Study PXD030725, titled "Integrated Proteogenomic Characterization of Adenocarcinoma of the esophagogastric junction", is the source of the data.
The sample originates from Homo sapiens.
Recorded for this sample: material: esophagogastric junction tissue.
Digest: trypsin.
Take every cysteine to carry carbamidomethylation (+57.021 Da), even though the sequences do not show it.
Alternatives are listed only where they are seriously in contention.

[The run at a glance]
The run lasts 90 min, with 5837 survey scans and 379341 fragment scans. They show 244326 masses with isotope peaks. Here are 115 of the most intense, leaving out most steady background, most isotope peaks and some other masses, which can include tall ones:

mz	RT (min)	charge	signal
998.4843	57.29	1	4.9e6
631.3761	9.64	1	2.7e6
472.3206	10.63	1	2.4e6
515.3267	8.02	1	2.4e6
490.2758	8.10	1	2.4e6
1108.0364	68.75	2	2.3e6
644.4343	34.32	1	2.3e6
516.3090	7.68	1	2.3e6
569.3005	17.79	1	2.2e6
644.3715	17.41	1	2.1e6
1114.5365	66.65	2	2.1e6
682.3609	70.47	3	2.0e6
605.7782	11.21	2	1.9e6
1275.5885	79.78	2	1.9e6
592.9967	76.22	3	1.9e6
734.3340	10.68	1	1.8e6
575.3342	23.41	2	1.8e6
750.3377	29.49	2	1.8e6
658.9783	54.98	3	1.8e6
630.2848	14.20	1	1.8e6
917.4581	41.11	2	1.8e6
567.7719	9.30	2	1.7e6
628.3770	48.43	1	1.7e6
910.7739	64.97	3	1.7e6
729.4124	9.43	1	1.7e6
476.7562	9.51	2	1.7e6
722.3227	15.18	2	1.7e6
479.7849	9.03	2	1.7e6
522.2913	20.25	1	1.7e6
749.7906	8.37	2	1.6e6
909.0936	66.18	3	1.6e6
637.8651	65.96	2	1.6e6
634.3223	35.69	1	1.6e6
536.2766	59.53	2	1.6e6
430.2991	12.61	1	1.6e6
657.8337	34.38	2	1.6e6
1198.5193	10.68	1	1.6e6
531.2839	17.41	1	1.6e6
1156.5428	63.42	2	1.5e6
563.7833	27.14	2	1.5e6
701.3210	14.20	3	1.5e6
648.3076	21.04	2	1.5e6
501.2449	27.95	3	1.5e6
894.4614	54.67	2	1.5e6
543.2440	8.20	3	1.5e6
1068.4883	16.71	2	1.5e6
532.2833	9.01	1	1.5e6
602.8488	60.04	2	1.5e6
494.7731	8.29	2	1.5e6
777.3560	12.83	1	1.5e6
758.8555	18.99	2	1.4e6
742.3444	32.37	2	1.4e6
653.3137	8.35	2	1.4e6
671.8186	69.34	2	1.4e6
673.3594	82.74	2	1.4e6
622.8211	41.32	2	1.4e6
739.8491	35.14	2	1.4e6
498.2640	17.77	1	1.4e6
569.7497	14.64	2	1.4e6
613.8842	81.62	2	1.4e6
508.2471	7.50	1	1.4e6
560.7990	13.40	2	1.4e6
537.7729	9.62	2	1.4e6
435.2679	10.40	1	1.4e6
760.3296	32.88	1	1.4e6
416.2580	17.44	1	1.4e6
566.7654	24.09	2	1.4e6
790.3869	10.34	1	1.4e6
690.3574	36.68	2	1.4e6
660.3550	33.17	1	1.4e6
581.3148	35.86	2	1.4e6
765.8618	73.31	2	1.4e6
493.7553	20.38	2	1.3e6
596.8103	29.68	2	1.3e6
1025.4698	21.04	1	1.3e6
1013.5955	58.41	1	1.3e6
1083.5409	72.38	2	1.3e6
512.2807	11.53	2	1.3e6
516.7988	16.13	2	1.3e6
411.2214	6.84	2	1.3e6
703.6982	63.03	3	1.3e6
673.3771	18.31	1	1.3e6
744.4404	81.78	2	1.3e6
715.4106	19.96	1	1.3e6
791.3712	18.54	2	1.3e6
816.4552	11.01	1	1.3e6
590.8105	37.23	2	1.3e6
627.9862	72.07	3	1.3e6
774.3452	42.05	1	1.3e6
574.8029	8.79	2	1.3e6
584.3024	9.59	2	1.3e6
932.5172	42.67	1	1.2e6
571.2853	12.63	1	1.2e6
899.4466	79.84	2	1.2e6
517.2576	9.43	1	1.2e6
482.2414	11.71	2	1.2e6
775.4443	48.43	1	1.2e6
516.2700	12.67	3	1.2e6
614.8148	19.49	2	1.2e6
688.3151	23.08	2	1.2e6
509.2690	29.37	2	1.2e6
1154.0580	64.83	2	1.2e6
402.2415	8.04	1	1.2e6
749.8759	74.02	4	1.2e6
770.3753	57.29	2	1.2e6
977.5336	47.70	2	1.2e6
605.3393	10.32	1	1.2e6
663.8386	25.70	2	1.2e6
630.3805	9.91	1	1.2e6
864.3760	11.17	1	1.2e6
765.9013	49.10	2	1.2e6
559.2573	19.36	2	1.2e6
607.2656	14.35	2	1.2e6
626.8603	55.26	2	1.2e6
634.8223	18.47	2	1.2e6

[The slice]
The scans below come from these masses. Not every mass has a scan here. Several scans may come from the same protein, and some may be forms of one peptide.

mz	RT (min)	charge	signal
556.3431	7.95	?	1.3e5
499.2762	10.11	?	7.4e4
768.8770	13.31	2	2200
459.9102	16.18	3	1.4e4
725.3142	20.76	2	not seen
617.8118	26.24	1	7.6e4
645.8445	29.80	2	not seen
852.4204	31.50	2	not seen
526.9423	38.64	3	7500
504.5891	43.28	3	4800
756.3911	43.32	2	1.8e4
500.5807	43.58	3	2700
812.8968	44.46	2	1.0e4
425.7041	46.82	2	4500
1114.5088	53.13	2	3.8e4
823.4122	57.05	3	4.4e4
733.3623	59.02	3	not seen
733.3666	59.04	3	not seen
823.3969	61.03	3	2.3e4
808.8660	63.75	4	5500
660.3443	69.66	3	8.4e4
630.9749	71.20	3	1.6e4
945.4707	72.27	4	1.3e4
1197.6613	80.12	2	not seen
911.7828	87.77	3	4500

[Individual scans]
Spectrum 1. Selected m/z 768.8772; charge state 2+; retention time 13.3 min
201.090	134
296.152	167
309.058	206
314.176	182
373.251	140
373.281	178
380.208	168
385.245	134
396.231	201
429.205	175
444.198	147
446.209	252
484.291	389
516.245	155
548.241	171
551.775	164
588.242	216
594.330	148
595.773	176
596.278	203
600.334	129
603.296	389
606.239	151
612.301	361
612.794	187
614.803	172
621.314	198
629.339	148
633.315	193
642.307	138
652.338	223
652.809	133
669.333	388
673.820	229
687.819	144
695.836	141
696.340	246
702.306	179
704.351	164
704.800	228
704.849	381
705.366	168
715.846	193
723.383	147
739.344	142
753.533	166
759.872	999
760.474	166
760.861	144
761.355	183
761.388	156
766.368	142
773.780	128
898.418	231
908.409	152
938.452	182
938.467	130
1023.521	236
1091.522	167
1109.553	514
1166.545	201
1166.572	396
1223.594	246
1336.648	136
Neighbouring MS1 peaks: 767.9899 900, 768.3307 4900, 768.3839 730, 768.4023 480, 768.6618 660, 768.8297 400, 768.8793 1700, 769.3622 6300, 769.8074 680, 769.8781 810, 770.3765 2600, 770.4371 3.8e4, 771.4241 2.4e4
Call: EAINSCLHQIHSK (probable)
Source protein: Ras and Rab interactor 3 (RIN3, Q8TB24)
Assigned peaks: 484.291 y4, 1109.553 y9, 1223.594 y10 +N, 612.301 y10^2, 704.351 y12^2 +AI, 201.090 b2 +EA, 314.176 b3 +I, 1166.572 b10, 695.836 b12^2 +HS, 594.330 y5-H2O, 1091.522 y9-H2O, 603.296 y10-H2O^2, 908.409 b8-NH3, 759.872 p-H2O^2

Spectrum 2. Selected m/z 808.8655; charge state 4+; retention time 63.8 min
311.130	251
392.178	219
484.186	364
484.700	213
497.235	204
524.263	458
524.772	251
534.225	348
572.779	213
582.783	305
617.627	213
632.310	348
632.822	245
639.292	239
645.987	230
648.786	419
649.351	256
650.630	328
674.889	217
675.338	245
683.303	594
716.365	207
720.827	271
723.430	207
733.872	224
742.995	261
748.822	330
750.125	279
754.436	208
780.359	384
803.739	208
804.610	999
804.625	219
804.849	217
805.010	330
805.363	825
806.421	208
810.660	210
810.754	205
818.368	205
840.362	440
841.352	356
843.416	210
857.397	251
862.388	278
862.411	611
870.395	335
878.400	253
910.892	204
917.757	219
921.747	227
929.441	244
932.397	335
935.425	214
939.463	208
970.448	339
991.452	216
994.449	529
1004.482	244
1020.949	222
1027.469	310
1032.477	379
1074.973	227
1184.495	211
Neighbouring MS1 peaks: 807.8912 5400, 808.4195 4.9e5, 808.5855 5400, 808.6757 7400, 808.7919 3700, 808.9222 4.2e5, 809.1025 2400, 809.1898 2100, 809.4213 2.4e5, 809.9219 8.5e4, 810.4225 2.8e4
Call: DHMVTMHDVLDAQWLYDN(+0.98)HKDESYLR (possible)
Source protein: H/ACA ribonucleoprotein complex subunit DKC1 (DKC1, O60832), if the peptide is right
Assigned peaks: 524.263 y8^2, 639.292 y10^2 +DN(+0.98), 720.827 y11^2 +Y, 870.395 y13^2 +WL, 1027.469 y16^2 +DAQ, 484.186 b8^2, 683.303 b12^2, 840.362 b14^2 +QW, 572.779 y9-H2O^2, 804.610 p-NH3^4, 392.178 internal LYD

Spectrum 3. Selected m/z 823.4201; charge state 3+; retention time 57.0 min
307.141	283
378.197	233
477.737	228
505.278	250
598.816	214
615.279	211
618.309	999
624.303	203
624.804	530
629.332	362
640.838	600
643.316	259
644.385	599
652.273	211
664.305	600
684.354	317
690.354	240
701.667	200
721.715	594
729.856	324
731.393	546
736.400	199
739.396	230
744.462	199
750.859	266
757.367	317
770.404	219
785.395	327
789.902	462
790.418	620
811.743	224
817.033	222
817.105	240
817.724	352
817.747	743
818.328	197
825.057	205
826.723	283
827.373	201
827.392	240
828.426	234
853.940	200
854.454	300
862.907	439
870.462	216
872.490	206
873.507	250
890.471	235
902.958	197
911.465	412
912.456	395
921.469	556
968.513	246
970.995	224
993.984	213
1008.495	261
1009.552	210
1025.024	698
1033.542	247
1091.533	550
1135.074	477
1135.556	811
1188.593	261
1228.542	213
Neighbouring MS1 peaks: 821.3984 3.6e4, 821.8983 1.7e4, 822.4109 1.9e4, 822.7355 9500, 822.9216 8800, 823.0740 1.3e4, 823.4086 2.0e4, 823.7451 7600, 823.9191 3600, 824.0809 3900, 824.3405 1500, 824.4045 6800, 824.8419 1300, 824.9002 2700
Call: TGFINLDKPSNPSSHEVVAWIR selected as M+1 (probable)
Source protein: H/ACA ribonucleoprotein complex subunit DKC1 (DKC1, O60832)
Assigned peaks: 644.385 y5, 872.490 y7 +EV, 1009.552 y8 +H, 505.278 y8^2, 640.838 y11^2 +PSS, 789.902 y14^2 +PSN, 853.940 y15^2 +K, 911.465 y16^2 +D, 1025.024 y18^2 +NL, 770.404 y20^3 +FI, 729.856 b14^2, 862.907 b16^2 +HE, 912.456 b17^2 +V, 902.958 y16-NH3^2, 629.332 b6-NH3, 968.513 b9-H2O, 817.105 p-H2O^3

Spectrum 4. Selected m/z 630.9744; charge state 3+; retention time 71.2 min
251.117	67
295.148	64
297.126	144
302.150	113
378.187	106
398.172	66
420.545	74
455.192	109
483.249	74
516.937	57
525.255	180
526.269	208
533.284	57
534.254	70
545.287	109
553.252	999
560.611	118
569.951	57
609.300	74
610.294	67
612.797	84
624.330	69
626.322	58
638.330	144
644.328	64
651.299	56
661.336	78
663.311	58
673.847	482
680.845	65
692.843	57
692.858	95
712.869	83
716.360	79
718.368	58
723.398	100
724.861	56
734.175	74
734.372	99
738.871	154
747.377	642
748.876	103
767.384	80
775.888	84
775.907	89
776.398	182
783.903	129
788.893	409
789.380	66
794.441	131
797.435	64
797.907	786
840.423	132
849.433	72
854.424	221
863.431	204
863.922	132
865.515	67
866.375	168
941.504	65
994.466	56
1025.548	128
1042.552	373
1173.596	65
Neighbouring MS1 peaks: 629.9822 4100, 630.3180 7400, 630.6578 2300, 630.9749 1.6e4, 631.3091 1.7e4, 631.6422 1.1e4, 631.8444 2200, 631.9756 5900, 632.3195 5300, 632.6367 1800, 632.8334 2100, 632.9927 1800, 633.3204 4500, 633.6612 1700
Call: GAGHMVPTDKPLAAFTMF (probable)
Source protein: Lysosomal protective protein (CTSA, P10619)
Assigned peaks: 297.126 y2 +MF, 398.172 y3 +T, 1025.548 y9, 553.252 b6, 866.375 b9 +PTD, 994.466 b10 +K, 638.330 b13^2 +PLA, 673.847 b14^2 +A, 747.377 b15^2 +F, 797.907 b16^2 +T, 863.431 b17^2 +M, 612.797 y11-NH3^2, 661.336 y12-NH3^2, 775.888 y14-H2O^2, 738.871 b15-NH3^2, 788.893 b16-H2O^2, 789.380 b16-NH3^2, 854.424 b17-H2O^2, 525.255 a6

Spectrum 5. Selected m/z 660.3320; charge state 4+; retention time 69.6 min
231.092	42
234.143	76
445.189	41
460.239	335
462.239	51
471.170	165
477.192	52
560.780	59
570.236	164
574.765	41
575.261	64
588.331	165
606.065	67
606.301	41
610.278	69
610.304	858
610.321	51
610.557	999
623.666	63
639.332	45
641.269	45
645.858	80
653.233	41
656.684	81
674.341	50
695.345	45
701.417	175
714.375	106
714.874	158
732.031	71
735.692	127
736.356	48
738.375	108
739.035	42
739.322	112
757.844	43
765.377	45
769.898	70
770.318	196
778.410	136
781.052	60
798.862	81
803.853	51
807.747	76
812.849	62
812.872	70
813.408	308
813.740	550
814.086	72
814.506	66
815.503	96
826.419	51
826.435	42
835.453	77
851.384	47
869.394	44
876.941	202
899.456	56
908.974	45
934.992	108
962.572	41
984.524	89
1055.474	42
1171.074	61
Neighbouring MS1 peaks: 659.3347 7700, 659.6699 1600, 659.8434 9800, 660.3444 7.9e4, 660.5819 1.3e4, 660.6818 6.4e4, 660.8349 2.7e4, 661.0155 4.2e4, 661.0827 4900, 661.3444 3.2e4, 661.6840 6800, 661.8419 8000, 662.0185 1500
Call: SLPEEDVAEIQHAEEFLIKPESK (confident)
Source protein: H/ACA ribonucleoprotein complex subunit DKC1 (DKC1, O60832)
Assigned peaks: 234.143 y2 +SK, 460.239 y4 +PE, 588.331 y5 +K, 701.417 y6 +I, 814.506 y7 +L, 610.321 y10^2 +EEF, 645.858 y11^2 +A, 714.375 y12^2 +H, 778.410 y13^2 +Q, 899.456 y15^2 +EI, 934.992 y16^2 +A, 623.666 y16^3, 984.524 y17^2 +V, 656.684 y17^3, 1171.074 y20^2 +EED, 781.052 y20^3, 813.408 y21^3 +P, 610.304 y21^4, 769.898 y13-NH3^2, 826.435 y14-NH3^2, 471.170 internal PEED, 570.236 internal PEEDV, 610.557 y21^4 13C, 714.874 y12^2 13C, 813.740 y21^3 13C

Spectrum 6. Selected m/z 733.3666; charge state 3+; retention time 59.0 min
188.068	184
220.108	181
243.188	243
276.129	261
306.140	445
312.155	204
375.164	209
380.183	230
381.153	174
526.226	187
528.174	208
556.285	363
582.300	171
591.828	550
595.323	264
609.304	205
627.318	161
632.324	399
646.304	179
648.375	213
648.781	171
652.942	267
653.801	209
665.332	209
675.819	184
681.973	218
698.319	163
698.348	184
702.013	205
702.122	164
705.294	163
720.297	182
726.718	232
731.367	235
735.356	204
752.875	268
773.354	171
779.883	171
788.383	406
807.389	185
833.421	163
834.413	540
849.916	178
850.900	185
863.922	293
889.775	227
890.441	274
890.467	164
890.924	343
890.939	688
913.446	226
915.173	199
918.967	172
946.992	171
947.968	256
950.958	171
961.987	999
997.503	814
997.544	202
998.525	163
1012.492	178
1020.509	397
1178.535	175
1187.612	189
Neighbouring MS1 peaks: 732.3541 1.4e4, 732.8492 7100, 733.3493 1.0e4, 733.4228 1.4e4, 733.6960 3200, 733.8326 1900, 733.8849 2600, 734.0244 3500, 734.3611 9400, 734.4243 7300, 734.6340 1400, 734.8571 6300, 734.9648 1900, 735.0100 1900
Call: TGFINLDKPSNPSSHEVVAW (probable)
Source protein: H/ACA ribonucleoprotein complex subunit DKC1 (DKC1, O60832)
Assigned peaks: 276.129 y2 +AW, 833.421 y15^2, 890.441 y16^2 +N, 946.992 y17^2 +I, 1020.509 y18^2 +F, 306.140 b3 +TGF, 1187.612 b11, 961.987 b18^2, 997.503 b19^2 +A, 646.304 y12-H2O^2

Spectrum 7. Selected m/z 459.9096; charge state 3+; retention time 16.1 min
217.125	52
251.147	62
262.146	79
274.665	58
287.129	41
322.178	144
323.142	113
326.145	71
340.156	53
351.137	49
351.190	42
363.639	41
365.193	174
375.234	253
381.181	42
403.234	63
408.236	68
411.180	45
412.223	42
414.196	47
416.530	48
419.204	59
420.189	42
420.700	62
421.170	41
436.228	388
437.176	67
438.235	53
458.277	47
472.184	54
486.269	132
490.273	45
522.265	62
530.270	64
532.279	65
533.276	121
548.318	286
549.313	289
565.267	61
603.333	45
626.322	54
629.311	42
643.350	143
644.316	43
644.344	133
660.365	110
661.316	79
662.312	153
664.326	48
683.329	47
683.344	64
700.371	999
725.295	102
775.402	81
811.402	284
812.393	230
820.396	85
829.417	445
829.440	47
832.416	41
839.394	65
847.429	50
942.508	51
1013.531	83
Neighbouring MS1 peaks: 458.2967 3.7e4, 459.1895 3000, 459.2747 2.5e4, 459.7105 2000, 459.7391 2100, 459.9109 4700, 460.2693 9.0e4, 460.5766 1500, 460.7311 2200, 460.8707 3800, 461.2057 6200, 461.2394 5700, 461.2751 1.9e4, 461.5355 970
Call: LHNAIEGGT(-18.01)QLSR (probable)
Source protein: H/ACA ribonucleoprotein complex subunit DKC1 (DKC1, O60832)
Assigned peaks: 262.146 y2 +SR, 375.234 y3 +L, 643.350 y6 +GT(-18.01)Q, 322.178 y6^2, 700.371 y7 +G, 829.417 y8 +E, 942.508 y9 +I, 1013.531 y10 +A, 251.147 b2 +LH, 365.193 b3 +N, 436.228 b4 +A, 549.313 b5 +I, 486.269 y4-NH3, 626.322 y6-NH3, 683.344 y7-NH3, 811.402 y8-H2O, 812.393 y8-NH3, 419.204 b4-NH3, 532.279 b5-NH3, 408.236 a4, 323.142 internal HNA, 326.145 internal GGT(-18.01)Q

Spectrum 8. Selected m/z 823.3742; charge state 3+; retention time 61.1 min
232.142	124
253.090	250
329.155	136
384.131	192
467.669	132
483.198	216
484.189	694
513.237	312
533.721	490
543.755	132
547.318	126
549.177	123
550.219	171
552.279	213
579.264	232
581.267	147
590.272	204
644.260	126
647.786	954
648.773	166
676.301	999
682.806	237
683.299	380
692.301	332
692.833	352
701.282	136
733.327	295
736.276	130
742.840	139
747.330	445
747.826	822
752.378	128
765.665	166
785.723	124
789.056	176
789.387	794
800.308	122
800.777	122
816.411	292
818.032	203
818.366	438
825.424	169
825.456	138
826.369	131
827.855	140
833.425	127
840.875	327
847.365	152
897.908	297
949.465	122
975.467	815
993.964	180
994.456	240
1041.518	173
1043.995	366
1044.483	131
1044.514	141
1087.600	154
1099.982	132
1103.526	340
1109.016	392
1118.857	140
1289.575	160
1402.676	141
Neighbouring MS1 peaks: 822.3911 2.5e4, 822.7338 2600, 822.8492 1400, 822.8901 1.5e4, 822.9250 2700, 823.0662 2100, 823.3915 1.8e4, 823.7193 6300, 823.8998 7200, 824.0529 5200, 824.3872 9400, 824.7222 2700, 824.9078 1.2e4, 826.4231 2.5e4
Call: DHMVTMHDVLDAQWLYDNHK (confident)
Source protein: H/ACA ribonucleoprotein complex subunit DKC1 (DKC1, O60832)
Assigned peaks: 513.237 y4, 676.301 y5 +Y, 789.387 y6 +L, 975.467 y7 +W, 1103.526 y8 +Q, 1289.575 y10 +DA, 1402.676 y11 +L, 253.090 b2 +DH, 384.131 b3 +M, 483.198 b4 +V, 484.189 b8^2, 533.721 b9^2 +V, 590.272 b10^2 +L, 647.786 b11^2 +D, 683.299 b12^2 +A, 747.330 b13^2 +Q, 543.755 y8-NH3^2, 579.264 y9-NH3^2, 692.833 y11-H2O^2, 1099.982 y18-NH3^2, 581.267 b10-H2O^2

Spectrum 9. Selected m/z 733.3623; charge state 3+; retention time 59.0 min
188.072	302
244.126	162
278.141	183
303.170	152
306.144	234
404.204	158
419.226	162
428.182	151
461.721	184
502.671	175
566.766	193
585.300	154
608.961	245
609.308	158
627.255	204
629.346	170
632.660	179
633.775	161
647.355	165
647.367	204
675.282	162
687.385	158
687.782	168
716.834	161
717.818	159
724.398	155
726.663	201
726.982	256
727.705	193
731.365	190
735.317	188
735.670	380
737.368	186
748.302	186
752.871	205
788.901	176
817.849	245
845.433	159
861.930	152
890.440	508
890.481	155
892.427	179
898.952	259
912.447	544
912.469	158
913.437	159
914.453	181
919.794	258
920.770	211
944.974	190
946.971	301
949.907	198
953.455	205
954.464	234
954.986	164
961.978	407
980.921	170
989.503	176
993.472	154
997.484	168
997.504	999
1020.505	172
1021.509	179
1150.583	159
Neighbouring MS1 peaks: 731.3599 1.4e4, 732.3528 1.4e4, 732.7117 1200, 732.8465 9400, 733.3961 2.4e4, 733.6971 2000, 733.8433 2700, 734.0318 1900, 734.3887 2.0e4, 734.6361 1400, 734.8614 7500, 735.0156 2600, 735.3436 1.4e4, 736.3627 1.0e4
Same precursor as scan 6 and at about the same time. Recurring here: that scan's b3, b18^2, b19^2, y16^2, y17^2 and y18^2.
Call: TGFINLDKPSNPSSHEVVAW (probable)
Source protein: H/ACA ribonucleoprotein complex subunit DKC1 (DKC1, O60832)
Assigned peaks: 914.453 y8, 890.440 y16^2, 946.971 y17^2 +I, 1020.505 y18^2 +F, 306.144 b3 +TGF, 419.226 b4 +I, 912.447 b17^2, 961.978 b18^2 +V, 997.504 b19^2 +A, 585.300 y5-H2O, 993.472 y9-H2O, 953.455 b18-NH3^2, 727.705 p-NH3^3

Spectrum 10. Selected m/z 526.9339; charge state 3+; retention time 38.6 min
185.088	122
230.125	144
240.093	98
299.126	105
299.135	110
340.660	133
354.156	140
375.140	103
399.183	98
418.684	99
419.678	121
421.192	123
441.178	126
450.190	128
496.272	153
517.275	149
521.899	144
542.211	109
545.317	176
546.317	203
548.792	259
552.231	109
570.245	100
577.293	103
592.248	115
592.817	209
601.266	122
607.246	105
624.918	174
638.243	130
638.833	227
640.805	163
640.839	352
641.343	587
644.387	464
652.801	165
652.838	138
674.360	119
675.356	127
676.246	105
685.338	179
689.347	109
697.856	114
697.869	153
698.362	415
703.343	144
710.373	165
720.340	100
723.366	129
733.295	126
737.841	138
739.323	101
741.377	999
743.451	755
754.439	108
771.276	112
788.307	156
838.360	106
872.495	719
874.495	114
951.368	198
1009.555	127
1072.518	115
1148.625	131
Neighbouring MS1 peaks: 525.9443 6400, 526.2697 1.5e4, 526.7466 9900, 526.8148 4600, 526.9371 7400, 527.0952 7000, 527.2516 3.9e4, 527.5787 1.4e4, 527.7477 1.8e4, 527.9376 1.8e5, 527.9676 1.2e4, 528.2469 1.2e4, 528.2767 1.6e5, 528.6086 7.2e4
Call: PSNPSSHEVVAWIR (confident)
Source protein: H/ACA ribonucleoprotein complex subunit DKC1 (DKC1, O60832)
Assigned peaks: 545.317 y4, 644.387 y5 +V, 743.451 y6 +V, 872.495 y7 +E, 1009.555 y8 +H, 548.792 y9^2 +S, 640.839 y11^2 +PS, 697.856 y12^2 +N, 741.377 y13^2 +S, 299.135 b3 +PSN, 570.245 b6 +PSS, 354.156 b7^2 +H, 418.684 b8^2 +E, 496.272 y8-H2O^2, 689.347 y12-NH3^2, 552.231 b6-H2O

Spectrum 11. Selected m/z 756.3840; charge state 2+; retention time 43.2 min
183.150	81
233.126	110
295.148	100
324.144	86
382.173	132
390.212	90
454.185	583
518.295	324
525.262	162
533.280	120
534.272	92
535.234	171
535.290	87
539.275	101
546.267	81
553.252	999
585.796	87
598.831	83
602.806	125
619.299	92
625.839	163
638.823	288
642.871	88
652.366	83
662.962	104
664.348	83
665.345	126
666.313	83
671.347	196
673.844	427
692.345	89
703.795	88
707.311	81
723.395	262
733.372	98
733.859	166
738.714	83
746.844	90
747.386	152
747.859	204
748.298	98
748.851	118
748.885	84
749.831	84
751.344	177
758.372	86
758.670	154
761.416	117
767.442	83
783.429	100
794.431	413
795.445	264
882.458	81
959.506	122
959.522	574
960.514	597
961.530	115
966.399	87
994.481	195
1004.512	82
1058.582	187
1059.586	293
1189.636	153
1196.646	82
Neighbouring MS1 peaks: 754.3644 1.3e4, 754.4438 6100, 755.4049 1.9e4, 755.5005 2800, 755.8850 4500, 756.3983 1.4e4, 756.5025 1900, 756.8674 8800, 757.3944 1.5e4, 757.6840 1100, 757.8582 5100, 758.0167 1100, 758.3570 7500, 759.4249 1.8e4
Relative to scan 4, the neutral mass is about 379.15 Da lighter. Recurring here: that scan's b6, b10 and b14^2.
Call: GAGHMVPTDKPLAAF (confident)
Source protein: Lysosomal protective protein (CTSA, P10619)
Assigned peaks: 518.295 y5, 761.416 y7 +DK, 959.522 y9 +PT, 1058.582 y10 +V, 1189.636 y11 +M, 454.185 b5, 553.252 b6 +V, 751.344 b8 +PT, 994.481 b10 +DK, 546.267 b11^2 +P, 602.806 b12^2 +L, 673.844 b14^2 +AA, 525.262 a6, 747.386 p-H2O^2, 652.366 internal PTDKPL

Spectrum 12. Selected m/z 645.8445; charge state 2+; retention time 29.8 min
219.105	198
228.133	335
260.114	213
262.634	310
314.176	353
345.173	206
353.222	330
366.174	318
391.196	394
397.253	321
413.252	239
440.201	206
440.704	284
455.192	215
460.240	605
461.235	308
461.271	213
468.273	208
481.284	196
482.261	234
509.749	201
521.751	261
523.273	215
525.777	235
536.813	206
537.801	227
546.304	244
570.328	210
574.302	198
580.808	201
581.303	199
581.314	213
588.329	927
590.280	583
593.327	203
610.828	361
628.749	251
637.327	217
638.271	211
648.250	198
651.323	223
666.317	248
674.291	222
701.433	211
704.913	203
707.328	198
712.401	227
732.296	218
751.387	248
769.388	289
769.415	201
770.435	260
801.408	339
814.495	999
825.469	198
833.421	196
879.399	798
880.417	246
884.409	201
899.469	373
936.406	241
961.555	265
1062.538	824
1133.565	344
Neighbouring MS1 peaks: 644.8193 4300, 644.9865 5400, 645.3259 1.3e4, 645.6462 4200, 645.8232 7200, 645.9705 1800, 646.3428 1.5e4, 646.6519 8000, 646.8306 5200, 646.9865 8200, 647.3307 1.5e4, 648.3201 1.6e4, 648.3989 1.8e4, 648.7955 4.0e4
Against scan 5, this peptide measures about 1347.62 Da lighter. Recurring here: scan 5's y4, y5, y6 and y7.
Call: AEEFLIKPESK (confident)
Source protein: H/ACA ribonucleoprotein complex subunit DKC1 (DKC1, O60832)
Assigned peaks: 460.240 y4, 588.329 y5 +K, 701.433 y6 +I, 814.495 y7 +L, 961.555 y8 +F, 481.284 y8^2, 590.280 b5, 345.173 y3-H2O, 570.328 y5-H2O, 536.813 y9-H2O^2, 637.327 p-NH3^2, 468.273 internal IKPE

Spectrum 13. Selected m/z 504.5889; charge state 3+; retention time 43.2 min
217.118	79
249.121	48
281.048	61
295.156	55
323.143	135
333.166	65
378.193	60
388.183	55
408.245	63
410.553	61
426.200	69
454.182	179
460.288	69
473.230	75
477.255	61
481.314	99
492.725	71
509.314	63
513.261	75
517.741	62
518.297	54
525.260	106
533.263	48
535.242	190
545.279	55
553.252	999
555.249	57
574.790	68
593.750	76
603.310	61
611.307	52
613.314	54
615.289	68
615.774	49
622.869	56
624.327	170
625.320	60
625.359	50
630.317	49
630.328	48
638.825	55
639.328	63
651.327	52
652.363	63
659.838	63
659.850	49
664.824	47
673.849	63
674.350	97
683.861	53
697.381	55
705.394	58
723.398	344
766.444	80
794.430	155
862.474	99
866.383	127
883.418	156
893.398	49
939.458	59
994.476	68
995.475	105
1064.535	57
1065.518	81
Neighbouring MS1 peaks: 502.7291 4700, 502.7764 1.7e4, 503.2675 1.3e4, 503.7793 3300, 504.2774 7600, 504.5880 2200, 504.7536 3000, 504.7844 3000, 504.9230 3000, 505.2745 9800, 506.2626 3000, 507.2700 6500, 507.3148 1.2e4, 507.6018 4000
Same neutral mass as scan 11, in a different charge state and at about the same time. Recurring here: scan 11's b5, b6, b10, b14^2 and y5.
Call: GAGHMVPTDKPLAAF (confident)
Source protein: Lysosomal protective protein (CTSA, P10619)
Assigned peaks: 518.297 y5, 862.474 y8 +TDK, 323.143 b4, 454.182 b5 +M, 553.252 b6 +V, 866.383 b9 +PTD, 994.476 b10 +K, 673.849 b14^2, 535.242 b6-H2O, 525.260 a6, 652.363 internal PTDKPL, 674.350 b14^2 13C

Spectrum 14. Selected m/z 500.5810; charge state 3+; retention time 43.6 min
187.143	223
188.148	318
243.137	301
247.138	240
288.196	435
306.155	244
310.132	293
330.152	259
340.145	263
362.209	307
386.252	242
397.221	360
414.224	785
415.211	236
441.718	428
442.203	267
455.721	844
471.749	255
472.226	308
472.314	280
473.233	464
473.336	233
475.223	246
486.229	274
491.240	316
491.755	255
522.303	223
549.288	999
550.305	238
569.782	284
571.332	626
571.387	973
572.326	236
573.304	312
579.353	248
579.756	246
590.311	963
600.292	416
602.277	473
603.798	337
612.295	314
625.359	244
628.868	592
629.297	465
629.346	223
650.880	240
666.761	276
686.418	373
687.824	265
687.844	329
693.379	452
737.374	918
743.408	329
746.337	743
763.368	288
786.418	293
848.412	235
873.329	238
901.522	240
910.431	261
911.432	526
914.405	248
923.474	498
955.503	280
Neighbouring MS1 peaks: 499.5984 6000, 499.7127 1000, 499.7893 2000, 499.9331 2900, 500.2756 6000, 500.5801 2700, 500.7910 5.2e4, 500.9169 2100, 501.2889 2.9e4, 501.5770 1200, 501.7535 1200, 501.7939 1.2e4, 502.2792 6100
Call: (+26.02)-HLHYWFVESQK (likely)
Source protein: Lysosomal protective protein (CTSA, P10619), if the peptide is right
Assigned peaks: 362.209 y3 +SQK, 491.240 y4 +E, 590.311 y5 +V, 737.374 y6 +F, 923.474 y7 +W, 612.295 y9^2 +HY, 414.224 b3 +(+26.02)-HLH, 763.368 b5 +YW, 910.431 b6 +F, 455.721 b6^2, 569.782 b8^2 +VE, 473.233 y4-H2O, 600.292 internal LHYW

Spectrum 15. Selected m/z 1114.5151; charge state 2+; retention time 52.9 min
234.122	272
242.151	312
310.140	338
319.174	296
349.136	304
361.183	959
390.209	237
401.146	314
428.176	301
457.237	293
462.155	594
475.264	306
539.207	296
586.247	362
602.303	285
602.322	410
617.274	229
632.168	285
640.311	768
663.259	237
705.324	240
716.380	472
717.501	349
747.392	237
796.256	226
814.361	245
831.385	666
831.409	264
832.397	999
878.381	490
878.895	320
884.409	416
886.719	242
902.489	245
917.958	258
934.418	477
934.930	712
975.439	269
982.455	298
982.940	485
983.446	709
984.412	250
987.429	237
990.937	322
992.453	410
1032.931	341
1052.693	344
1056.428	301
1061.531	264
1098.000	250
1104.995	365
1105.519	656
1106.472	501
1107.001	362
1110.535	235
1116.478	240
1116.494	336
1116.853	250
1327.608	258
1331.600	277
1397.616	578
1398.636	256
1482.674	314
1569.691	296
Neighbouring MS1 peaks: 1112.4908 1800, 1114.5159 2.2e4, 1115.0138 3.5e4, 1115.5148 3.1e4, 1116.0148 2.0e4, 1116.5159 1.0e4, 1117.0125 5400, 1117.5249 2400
Call: NFVIQGGDPTGTGTGGESYWGK (likely)
Source protein: RING-type E3 ubiquitin-protein ligase PPIL2 (PPIL2, Q13356), if the peptide is right
Assigned peaks: 390.209 y3 +WGK, 640.311 y5 +SY, 1397.616 y14, 1569.691 y16 +GD, 934.418 y19^2 +IQG, 361.183 b3 +NFV, 602.322 b5 +IQ, 716.380 b7 +GG, 831.409 b8 +D, 975.439 y20-NH3^2, 457.237 b4-NH3, 814.361 b8-NH3, 1327.608 b14-H2O, 234.122 a2, 1105.519 p-H2O^2

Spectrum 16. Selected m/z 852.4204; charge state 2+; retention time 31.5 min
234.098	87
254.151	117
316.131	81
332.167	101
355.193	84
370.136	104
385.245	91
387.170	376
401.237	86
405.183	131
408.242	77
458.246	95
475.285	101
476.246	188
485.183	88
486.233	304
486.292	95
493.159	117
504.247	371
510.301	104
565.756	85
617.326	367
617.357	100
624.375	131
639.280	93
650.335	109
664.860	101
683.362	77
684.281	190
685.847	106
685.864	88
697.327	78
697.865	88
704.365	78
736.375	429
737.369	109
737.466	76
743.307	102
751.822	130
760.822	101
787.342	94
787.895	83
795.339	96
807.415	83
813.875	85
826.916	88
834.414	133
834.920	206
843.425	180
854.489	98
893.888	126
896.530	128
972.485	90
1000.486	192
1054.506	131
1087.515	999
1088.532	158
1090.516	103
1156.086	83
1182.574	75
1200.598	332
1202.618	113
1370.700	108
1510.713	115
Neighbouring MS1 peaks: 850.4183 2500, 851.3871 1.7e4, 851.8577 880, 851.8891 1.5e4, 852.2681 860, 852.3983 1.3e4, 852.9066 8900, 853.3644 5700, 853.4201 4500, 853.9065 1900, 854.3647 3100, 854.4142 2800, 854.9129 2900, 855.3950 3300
Call: MTTAVISTCDHGIVAK (probable)
Source protein: H/ACA ribonucleoprotein complex subunit DKC1 (DKC1, O60832)
Assigned peaks: 624.375 y6, 1000.486 y9 +TCD, 1087.515 y10 +S, 1200.598 y11 +I, 650.335 y12^2 +V, 1370.700 y13 +A, 685.864 y13^2, 736.375 y14^2 +T, 405.183 b4, 504.247 b5 +V, 617.326 b6 +I, 704.365 b7 +S, 1182.574 y11-H2O, 316.131 b3-H2O, 387.170 b4-H2O, 486.233 b5-H2O, 843.425 p-H2O^2, 385.245 internal TAVI, 401.237 internal VIST

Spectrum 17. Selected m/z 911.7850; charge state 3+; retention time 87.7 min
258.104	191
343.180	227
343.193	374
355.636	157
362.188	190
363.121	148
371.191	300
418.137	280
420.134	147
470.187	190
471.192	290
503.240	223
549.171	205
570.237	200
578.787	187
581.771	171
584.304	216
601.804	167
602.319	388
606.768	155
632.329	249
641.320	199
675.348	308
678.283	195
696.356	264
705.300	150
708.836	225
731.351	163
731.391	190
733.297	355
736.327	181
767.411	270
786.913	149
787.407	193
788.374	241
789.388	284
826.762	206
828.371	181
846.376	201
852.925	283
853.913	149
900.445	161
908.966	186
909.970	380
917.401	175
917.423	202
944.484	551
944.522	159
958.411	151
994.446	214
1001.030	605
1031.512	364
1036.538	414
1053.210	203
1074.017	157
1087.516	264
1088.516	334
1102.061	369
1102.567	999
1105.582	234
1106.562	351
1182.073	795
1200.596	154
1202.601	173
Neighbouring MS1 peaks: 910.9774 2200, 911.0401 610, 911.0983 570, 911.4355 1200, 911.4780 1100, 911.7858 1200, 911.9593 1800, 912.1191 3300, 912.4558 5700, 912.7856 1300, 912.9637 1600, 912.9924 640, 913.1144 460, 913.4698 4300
Call: GEAICMAIALMTTAVISTCDHGIVAK (probable)
Source protein: H/ACA ribonucleoprotein complex subunit DKC1 (DKC1, O60832)
Assigned peaks: 1087.516 y10, 1200.596 y11 +I, 786.913 y15^2, 908.966 y17^2 +LM, 944.484 y18^2 +A, 1001.030 y19^2 +I, 1036.538 y20^2 +A, 1102.061 y21^2 +M, 1182.073 y22^2 +C, 258.104 b3 +GEA, 371.191 b4 +I, 733.297 b7 +CMA, 846.376 b8 +I, 917.423 b9 +A, 900.445 y17-NH3^2, 828.371 b8-H2O, 343.193 a4, 705.300 a7, 1088.516 y10 13C

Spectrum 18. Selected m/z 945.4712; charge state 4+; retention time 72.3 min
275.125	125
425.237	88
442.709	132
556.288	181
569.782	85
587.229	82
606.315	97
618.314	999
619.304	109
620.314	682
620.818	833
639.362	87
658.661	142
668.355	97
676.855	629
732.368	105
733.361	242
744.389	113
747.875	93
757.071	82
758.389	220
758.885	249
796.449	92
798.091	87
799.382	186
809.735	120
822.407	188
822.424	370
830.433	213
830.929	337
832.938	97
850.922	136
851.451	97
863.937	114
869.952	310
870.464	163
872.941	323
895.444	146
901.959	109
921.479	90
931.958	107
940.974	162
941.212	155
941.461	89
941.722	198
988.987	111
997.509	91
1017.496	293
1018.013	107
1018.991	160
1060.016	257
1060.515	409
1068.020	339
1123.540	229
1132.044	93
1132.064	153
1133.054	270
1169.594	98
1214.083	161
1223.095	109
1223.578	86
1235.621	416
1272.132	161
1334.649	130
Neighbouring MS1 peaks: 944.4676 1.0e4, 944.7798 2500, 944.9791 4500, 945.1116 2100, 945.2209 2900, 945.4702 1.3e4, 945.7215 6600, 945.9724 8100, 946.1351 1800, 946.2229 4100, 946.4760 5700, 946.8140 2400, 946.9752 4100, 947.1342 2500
Call: none found

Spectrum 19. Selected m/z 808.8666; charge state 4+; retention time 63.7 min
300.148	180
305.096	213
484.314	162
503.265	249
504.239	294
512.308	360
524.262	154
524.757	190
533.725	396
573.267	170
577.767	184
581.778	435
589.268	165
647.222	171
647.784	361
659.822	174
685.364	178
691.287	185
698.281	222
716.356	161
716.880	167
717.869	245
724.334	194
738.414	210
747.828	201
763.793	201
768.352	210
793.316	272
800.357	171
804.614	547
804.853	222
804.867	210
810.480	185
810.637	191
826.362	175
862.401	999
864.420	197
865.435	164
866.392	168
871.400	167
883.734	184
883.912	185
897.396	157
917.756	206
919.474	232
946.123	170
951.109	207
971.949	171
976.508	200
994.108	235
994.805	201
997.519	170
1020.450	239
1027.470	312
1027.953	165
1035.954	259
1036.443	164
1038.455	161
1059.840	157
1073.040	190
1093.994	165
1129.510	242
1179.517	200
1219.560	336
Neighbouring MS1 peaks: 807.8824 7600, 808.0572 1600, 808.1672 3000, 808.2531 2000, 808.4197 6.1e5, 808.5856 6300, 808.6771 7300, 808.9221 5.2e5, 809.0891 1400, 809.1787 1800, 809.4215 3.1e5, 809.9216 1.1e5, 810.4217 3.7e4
Call: unassigned

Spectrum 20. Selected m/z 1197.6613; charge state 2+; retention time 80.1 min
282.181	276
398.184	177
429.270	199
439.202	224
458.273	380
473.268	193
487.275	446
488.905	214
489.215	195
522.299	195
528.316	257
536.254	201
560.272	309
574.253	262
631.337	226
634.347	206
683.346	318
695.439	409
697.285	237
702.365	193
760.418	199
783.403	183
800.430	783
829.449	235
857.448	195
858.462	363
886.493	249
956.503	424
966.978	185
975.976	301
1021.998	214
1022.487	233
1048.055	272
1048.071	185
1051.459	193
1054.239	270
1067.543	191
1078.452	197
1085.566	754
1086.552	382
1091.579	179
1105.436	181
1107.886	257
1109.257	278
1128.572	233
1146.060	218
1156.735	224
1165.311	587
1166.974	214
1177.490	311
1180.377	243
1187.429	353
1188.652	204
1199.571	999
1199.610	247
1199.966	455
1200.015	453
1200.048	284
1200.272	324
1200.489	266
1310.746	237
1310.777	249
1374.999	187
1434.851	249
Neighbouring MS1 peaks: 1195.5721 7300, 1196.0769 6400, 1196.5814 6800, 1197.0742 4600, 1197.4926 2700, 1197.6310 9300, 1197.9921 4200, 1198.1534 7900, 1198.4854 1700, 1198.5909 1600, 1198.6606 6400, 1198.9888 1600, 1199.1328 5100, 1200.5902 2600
Call: IVSWSQVGVEPSIM(+15.99)GIGPIPAIK (probable)
Source protein: Acetyl-CoA acetyltransferase, cytosolic (ACAT2, Q9BWD1)
Assigned peaks: 695.439 y7, 1048.071 y20^2, 1091.579 y21^2 +S, 800.430 b7, 857.448 b8 +G, 956.503 b9 +V, 1085.566 b10 +E, 760.418 y15-H2O^2, 282.181 b3-H2O, 683.346 b6-H2O, 783.403 b7-NH3, 1067.543 b10-H2O, 829.449 a8, 1188.652 p-H2O^2

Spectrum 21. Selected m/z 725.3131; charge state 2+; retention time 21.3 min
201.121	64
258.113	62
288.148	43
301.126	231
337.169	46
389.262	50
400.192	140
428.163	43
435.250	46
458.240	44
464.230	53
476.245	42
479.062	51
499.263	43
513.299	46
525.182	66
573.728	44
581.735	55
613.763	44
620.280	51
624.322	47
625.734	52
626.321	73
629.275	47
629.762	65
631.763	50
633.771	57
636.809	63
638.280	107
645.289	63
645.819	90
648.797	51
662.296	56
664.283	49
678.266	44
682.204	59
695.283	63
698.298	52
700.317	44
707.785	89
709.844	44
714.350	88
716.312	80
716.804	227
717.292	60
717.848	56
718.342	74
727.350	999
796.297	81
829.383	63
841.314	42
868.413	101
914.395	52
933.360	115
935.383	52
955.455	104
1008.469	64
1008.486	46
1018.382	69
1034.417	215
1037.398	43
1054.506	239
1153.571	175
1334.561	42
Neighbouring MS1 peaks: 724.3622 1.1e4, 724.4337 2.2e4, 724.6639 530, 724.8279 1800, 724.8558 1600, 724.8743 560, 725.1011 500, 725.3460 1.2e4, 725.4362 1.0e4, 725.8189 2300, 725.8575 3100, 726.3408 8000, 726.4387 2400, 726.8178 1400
Call: SSLQTHCCSQNK (confident)
Source protein: Lysosomal protective protein (CTSA, P10619)
Assigned peaks: 476.245 y4, 796.297 y6 +CC, 933.360 y7 +H, 1034.417 y8 +T, 581.735 y9^2 +Q, 638.280 y10^2 +L, 288.148 b3 +SSL, 458.240 y4-H2O, 629.275 y10-H2O^2, 629.762 y10-NH3^2, 716.312 p-H2O^2, 716.804 p-NH3^2

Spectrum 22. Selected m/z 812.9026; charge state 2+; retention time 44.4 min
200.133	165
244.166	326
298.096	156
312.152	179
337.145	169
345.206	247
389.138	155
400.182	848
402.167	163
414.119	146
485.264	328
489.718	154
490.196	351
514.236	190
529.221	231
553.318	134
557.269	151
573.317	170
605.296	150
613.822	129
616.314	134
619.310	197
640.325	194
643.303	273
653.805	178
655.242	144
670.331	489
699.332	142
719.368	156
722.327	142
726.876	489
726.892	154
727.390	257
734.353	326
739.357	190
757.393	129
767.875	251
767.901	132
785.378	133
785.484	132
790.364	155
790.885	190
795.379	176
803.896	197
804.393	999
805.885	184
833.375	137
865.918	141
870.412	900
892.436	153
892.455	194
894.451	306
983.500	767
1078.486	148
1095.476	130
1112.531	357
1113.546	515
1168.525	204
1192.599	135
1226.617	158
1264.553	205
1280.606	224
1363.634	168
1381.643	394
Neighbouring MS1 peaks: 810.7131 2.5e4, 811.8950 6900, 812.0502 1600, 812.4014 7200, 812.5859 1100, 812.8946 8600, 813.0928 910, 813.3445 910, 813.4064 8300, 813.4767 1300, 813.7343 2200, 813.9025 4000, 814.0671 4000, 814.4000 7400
Call: GDLNLELHCDLTPK (confident)
Source protein: RING-type E3 ubiquitin-protein ligase PPIL2 (PPIL2, Q13356)
Assigned peaks: 244.166 y2 +PK, 573.317 y5 +DLT, 870.412 y7 +HC, 983.500 y8 +L, 1112.531 y9 +E, 670.331 y11^2 +NL, 726.876 y12^2 +L, 400.182 b4, 892.455 b8, 1280.606 b11 +CDL, 1381.643 b12 +T, 1363.634 b12-H2O, 803.896 p-H2O^2, 804.393 p-NH3^2, 298.096 internal HC, 490.196 internal CDLT

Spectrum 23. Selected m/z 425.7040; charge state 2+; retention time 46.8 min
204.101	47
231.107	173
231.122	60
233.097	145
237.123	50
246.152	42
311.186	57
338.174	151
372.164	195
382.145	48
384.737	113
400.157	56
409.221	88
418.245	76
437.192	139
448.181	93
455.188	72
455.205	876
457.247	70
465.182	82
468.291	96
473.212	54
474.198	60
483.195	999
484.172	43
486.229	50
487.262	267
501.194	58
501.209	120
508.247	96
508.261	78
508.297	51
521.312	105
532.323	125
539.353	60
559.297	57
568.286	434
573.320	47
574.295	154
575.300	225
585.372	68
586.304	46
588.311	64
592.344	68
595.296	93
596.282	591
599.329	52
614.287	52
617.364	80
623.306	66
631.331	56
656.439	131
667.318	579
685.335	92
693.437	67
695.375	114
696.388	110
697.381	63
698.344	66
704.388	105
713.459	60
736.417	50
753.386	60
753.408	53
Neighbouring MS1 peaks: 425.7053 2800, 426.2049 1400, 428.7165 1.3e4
Call: EFSHIAF (confident)
Source protein: Lysosomal protective protein (CTSA, P10619)
Assigned peaks: 237.123 y2 +AF, 487.262 y4 +HI, 574.295 y5 +S, 501.209 b4, 614.287 b5 +I, 685.335 b6 +A, 483.195 b4-H2O, 596.282 b5-H2O, 667.318 b6-H2O, 473.212 a4, 372.164 internal FSH

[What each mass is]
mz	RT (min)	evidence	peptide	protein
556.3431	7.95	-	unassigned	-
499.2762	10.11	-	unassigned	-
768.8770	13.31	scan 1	EAINSCLHQIHSK	RIN3
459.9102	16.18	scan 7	LHNAIEGGT(-18.01)QLSR	DKC1
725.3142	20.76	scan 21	SSLQTHCCSQNK	CTSA
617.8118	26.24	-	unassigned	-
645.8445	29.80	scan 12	AEEFLIKPESK	DKC1
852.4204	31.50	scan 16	MTTAVISTCDHGIVAK	DKC1
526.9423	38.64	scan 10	PSNPSSHEVVAWIR	DKC1
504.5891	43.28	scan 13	GAGHMVPTDKPLAAF	CTSA
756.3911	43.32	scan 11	GAGHMVPTDKPLAAF	CTSA
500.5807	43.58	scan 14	(+26.02)-HLHYWFVESQK (uncertain)	CTSA, if the peptide is right
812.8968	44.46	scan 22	GDLNLELHCDLTPK	PPIL2
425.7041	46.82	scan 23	EFSHIAF	CTSA
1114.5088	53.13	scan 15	NFVIQGGDPTGTGTGGESYWGK (uncertain)	PPIL2, if the peptide is right
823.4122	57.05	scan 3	TGFINLDKPSNPSSHEVVAWIR selected as M+1	DKC1
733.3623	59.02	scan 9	TGFINLDKPSNPSSHEVVAW	DKC1
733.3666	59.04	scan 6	TGFINLDKPSNPSSHEVVAW	DKC1
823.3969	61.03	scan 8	DHMVTMHDVLDAQWLYDNHK	DKC1
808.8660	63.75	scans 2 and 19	DHMVTMHDVLDAQWLYDN(+0.98)HKDESYLR (only a guess)	DKC1, if the peptide is right
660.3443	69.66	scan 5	SLPEEDVAEIQHAEEFLIKPESK	DKC1
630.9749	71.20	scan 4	GAGHMVPTDKPLAAFTMF	CTSA
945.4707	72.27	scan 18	unassigned	-
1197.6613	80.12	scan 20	IVSWSQVGVEPSIM(+15.99)GIGPIPAIK	ACAT2
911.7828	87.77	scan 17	GEAICMAIALMTTAVISTCDHGIVAK	DKC1

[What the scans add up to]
- Scans 3, 5, 6, 7, 8, 9, 10, 12, 16 and 17: 9 peptides of H/ACA ribonucleoprotein complex subunit DKC1 (DKC1, O60832). These scans cover residues 21-43, 89-110, 159-171, 258-277 and 340-365 of its 514 residues. Scan 2 may belong here too.
- Scans 4, 11, 13, 21 and 23: 4 peptides of Lysosomal protective protein (CTSA, P10619). These scans cover residues 234-245, 443-449 and 454-471 of its 480 residues. Scan 14 may belong here too.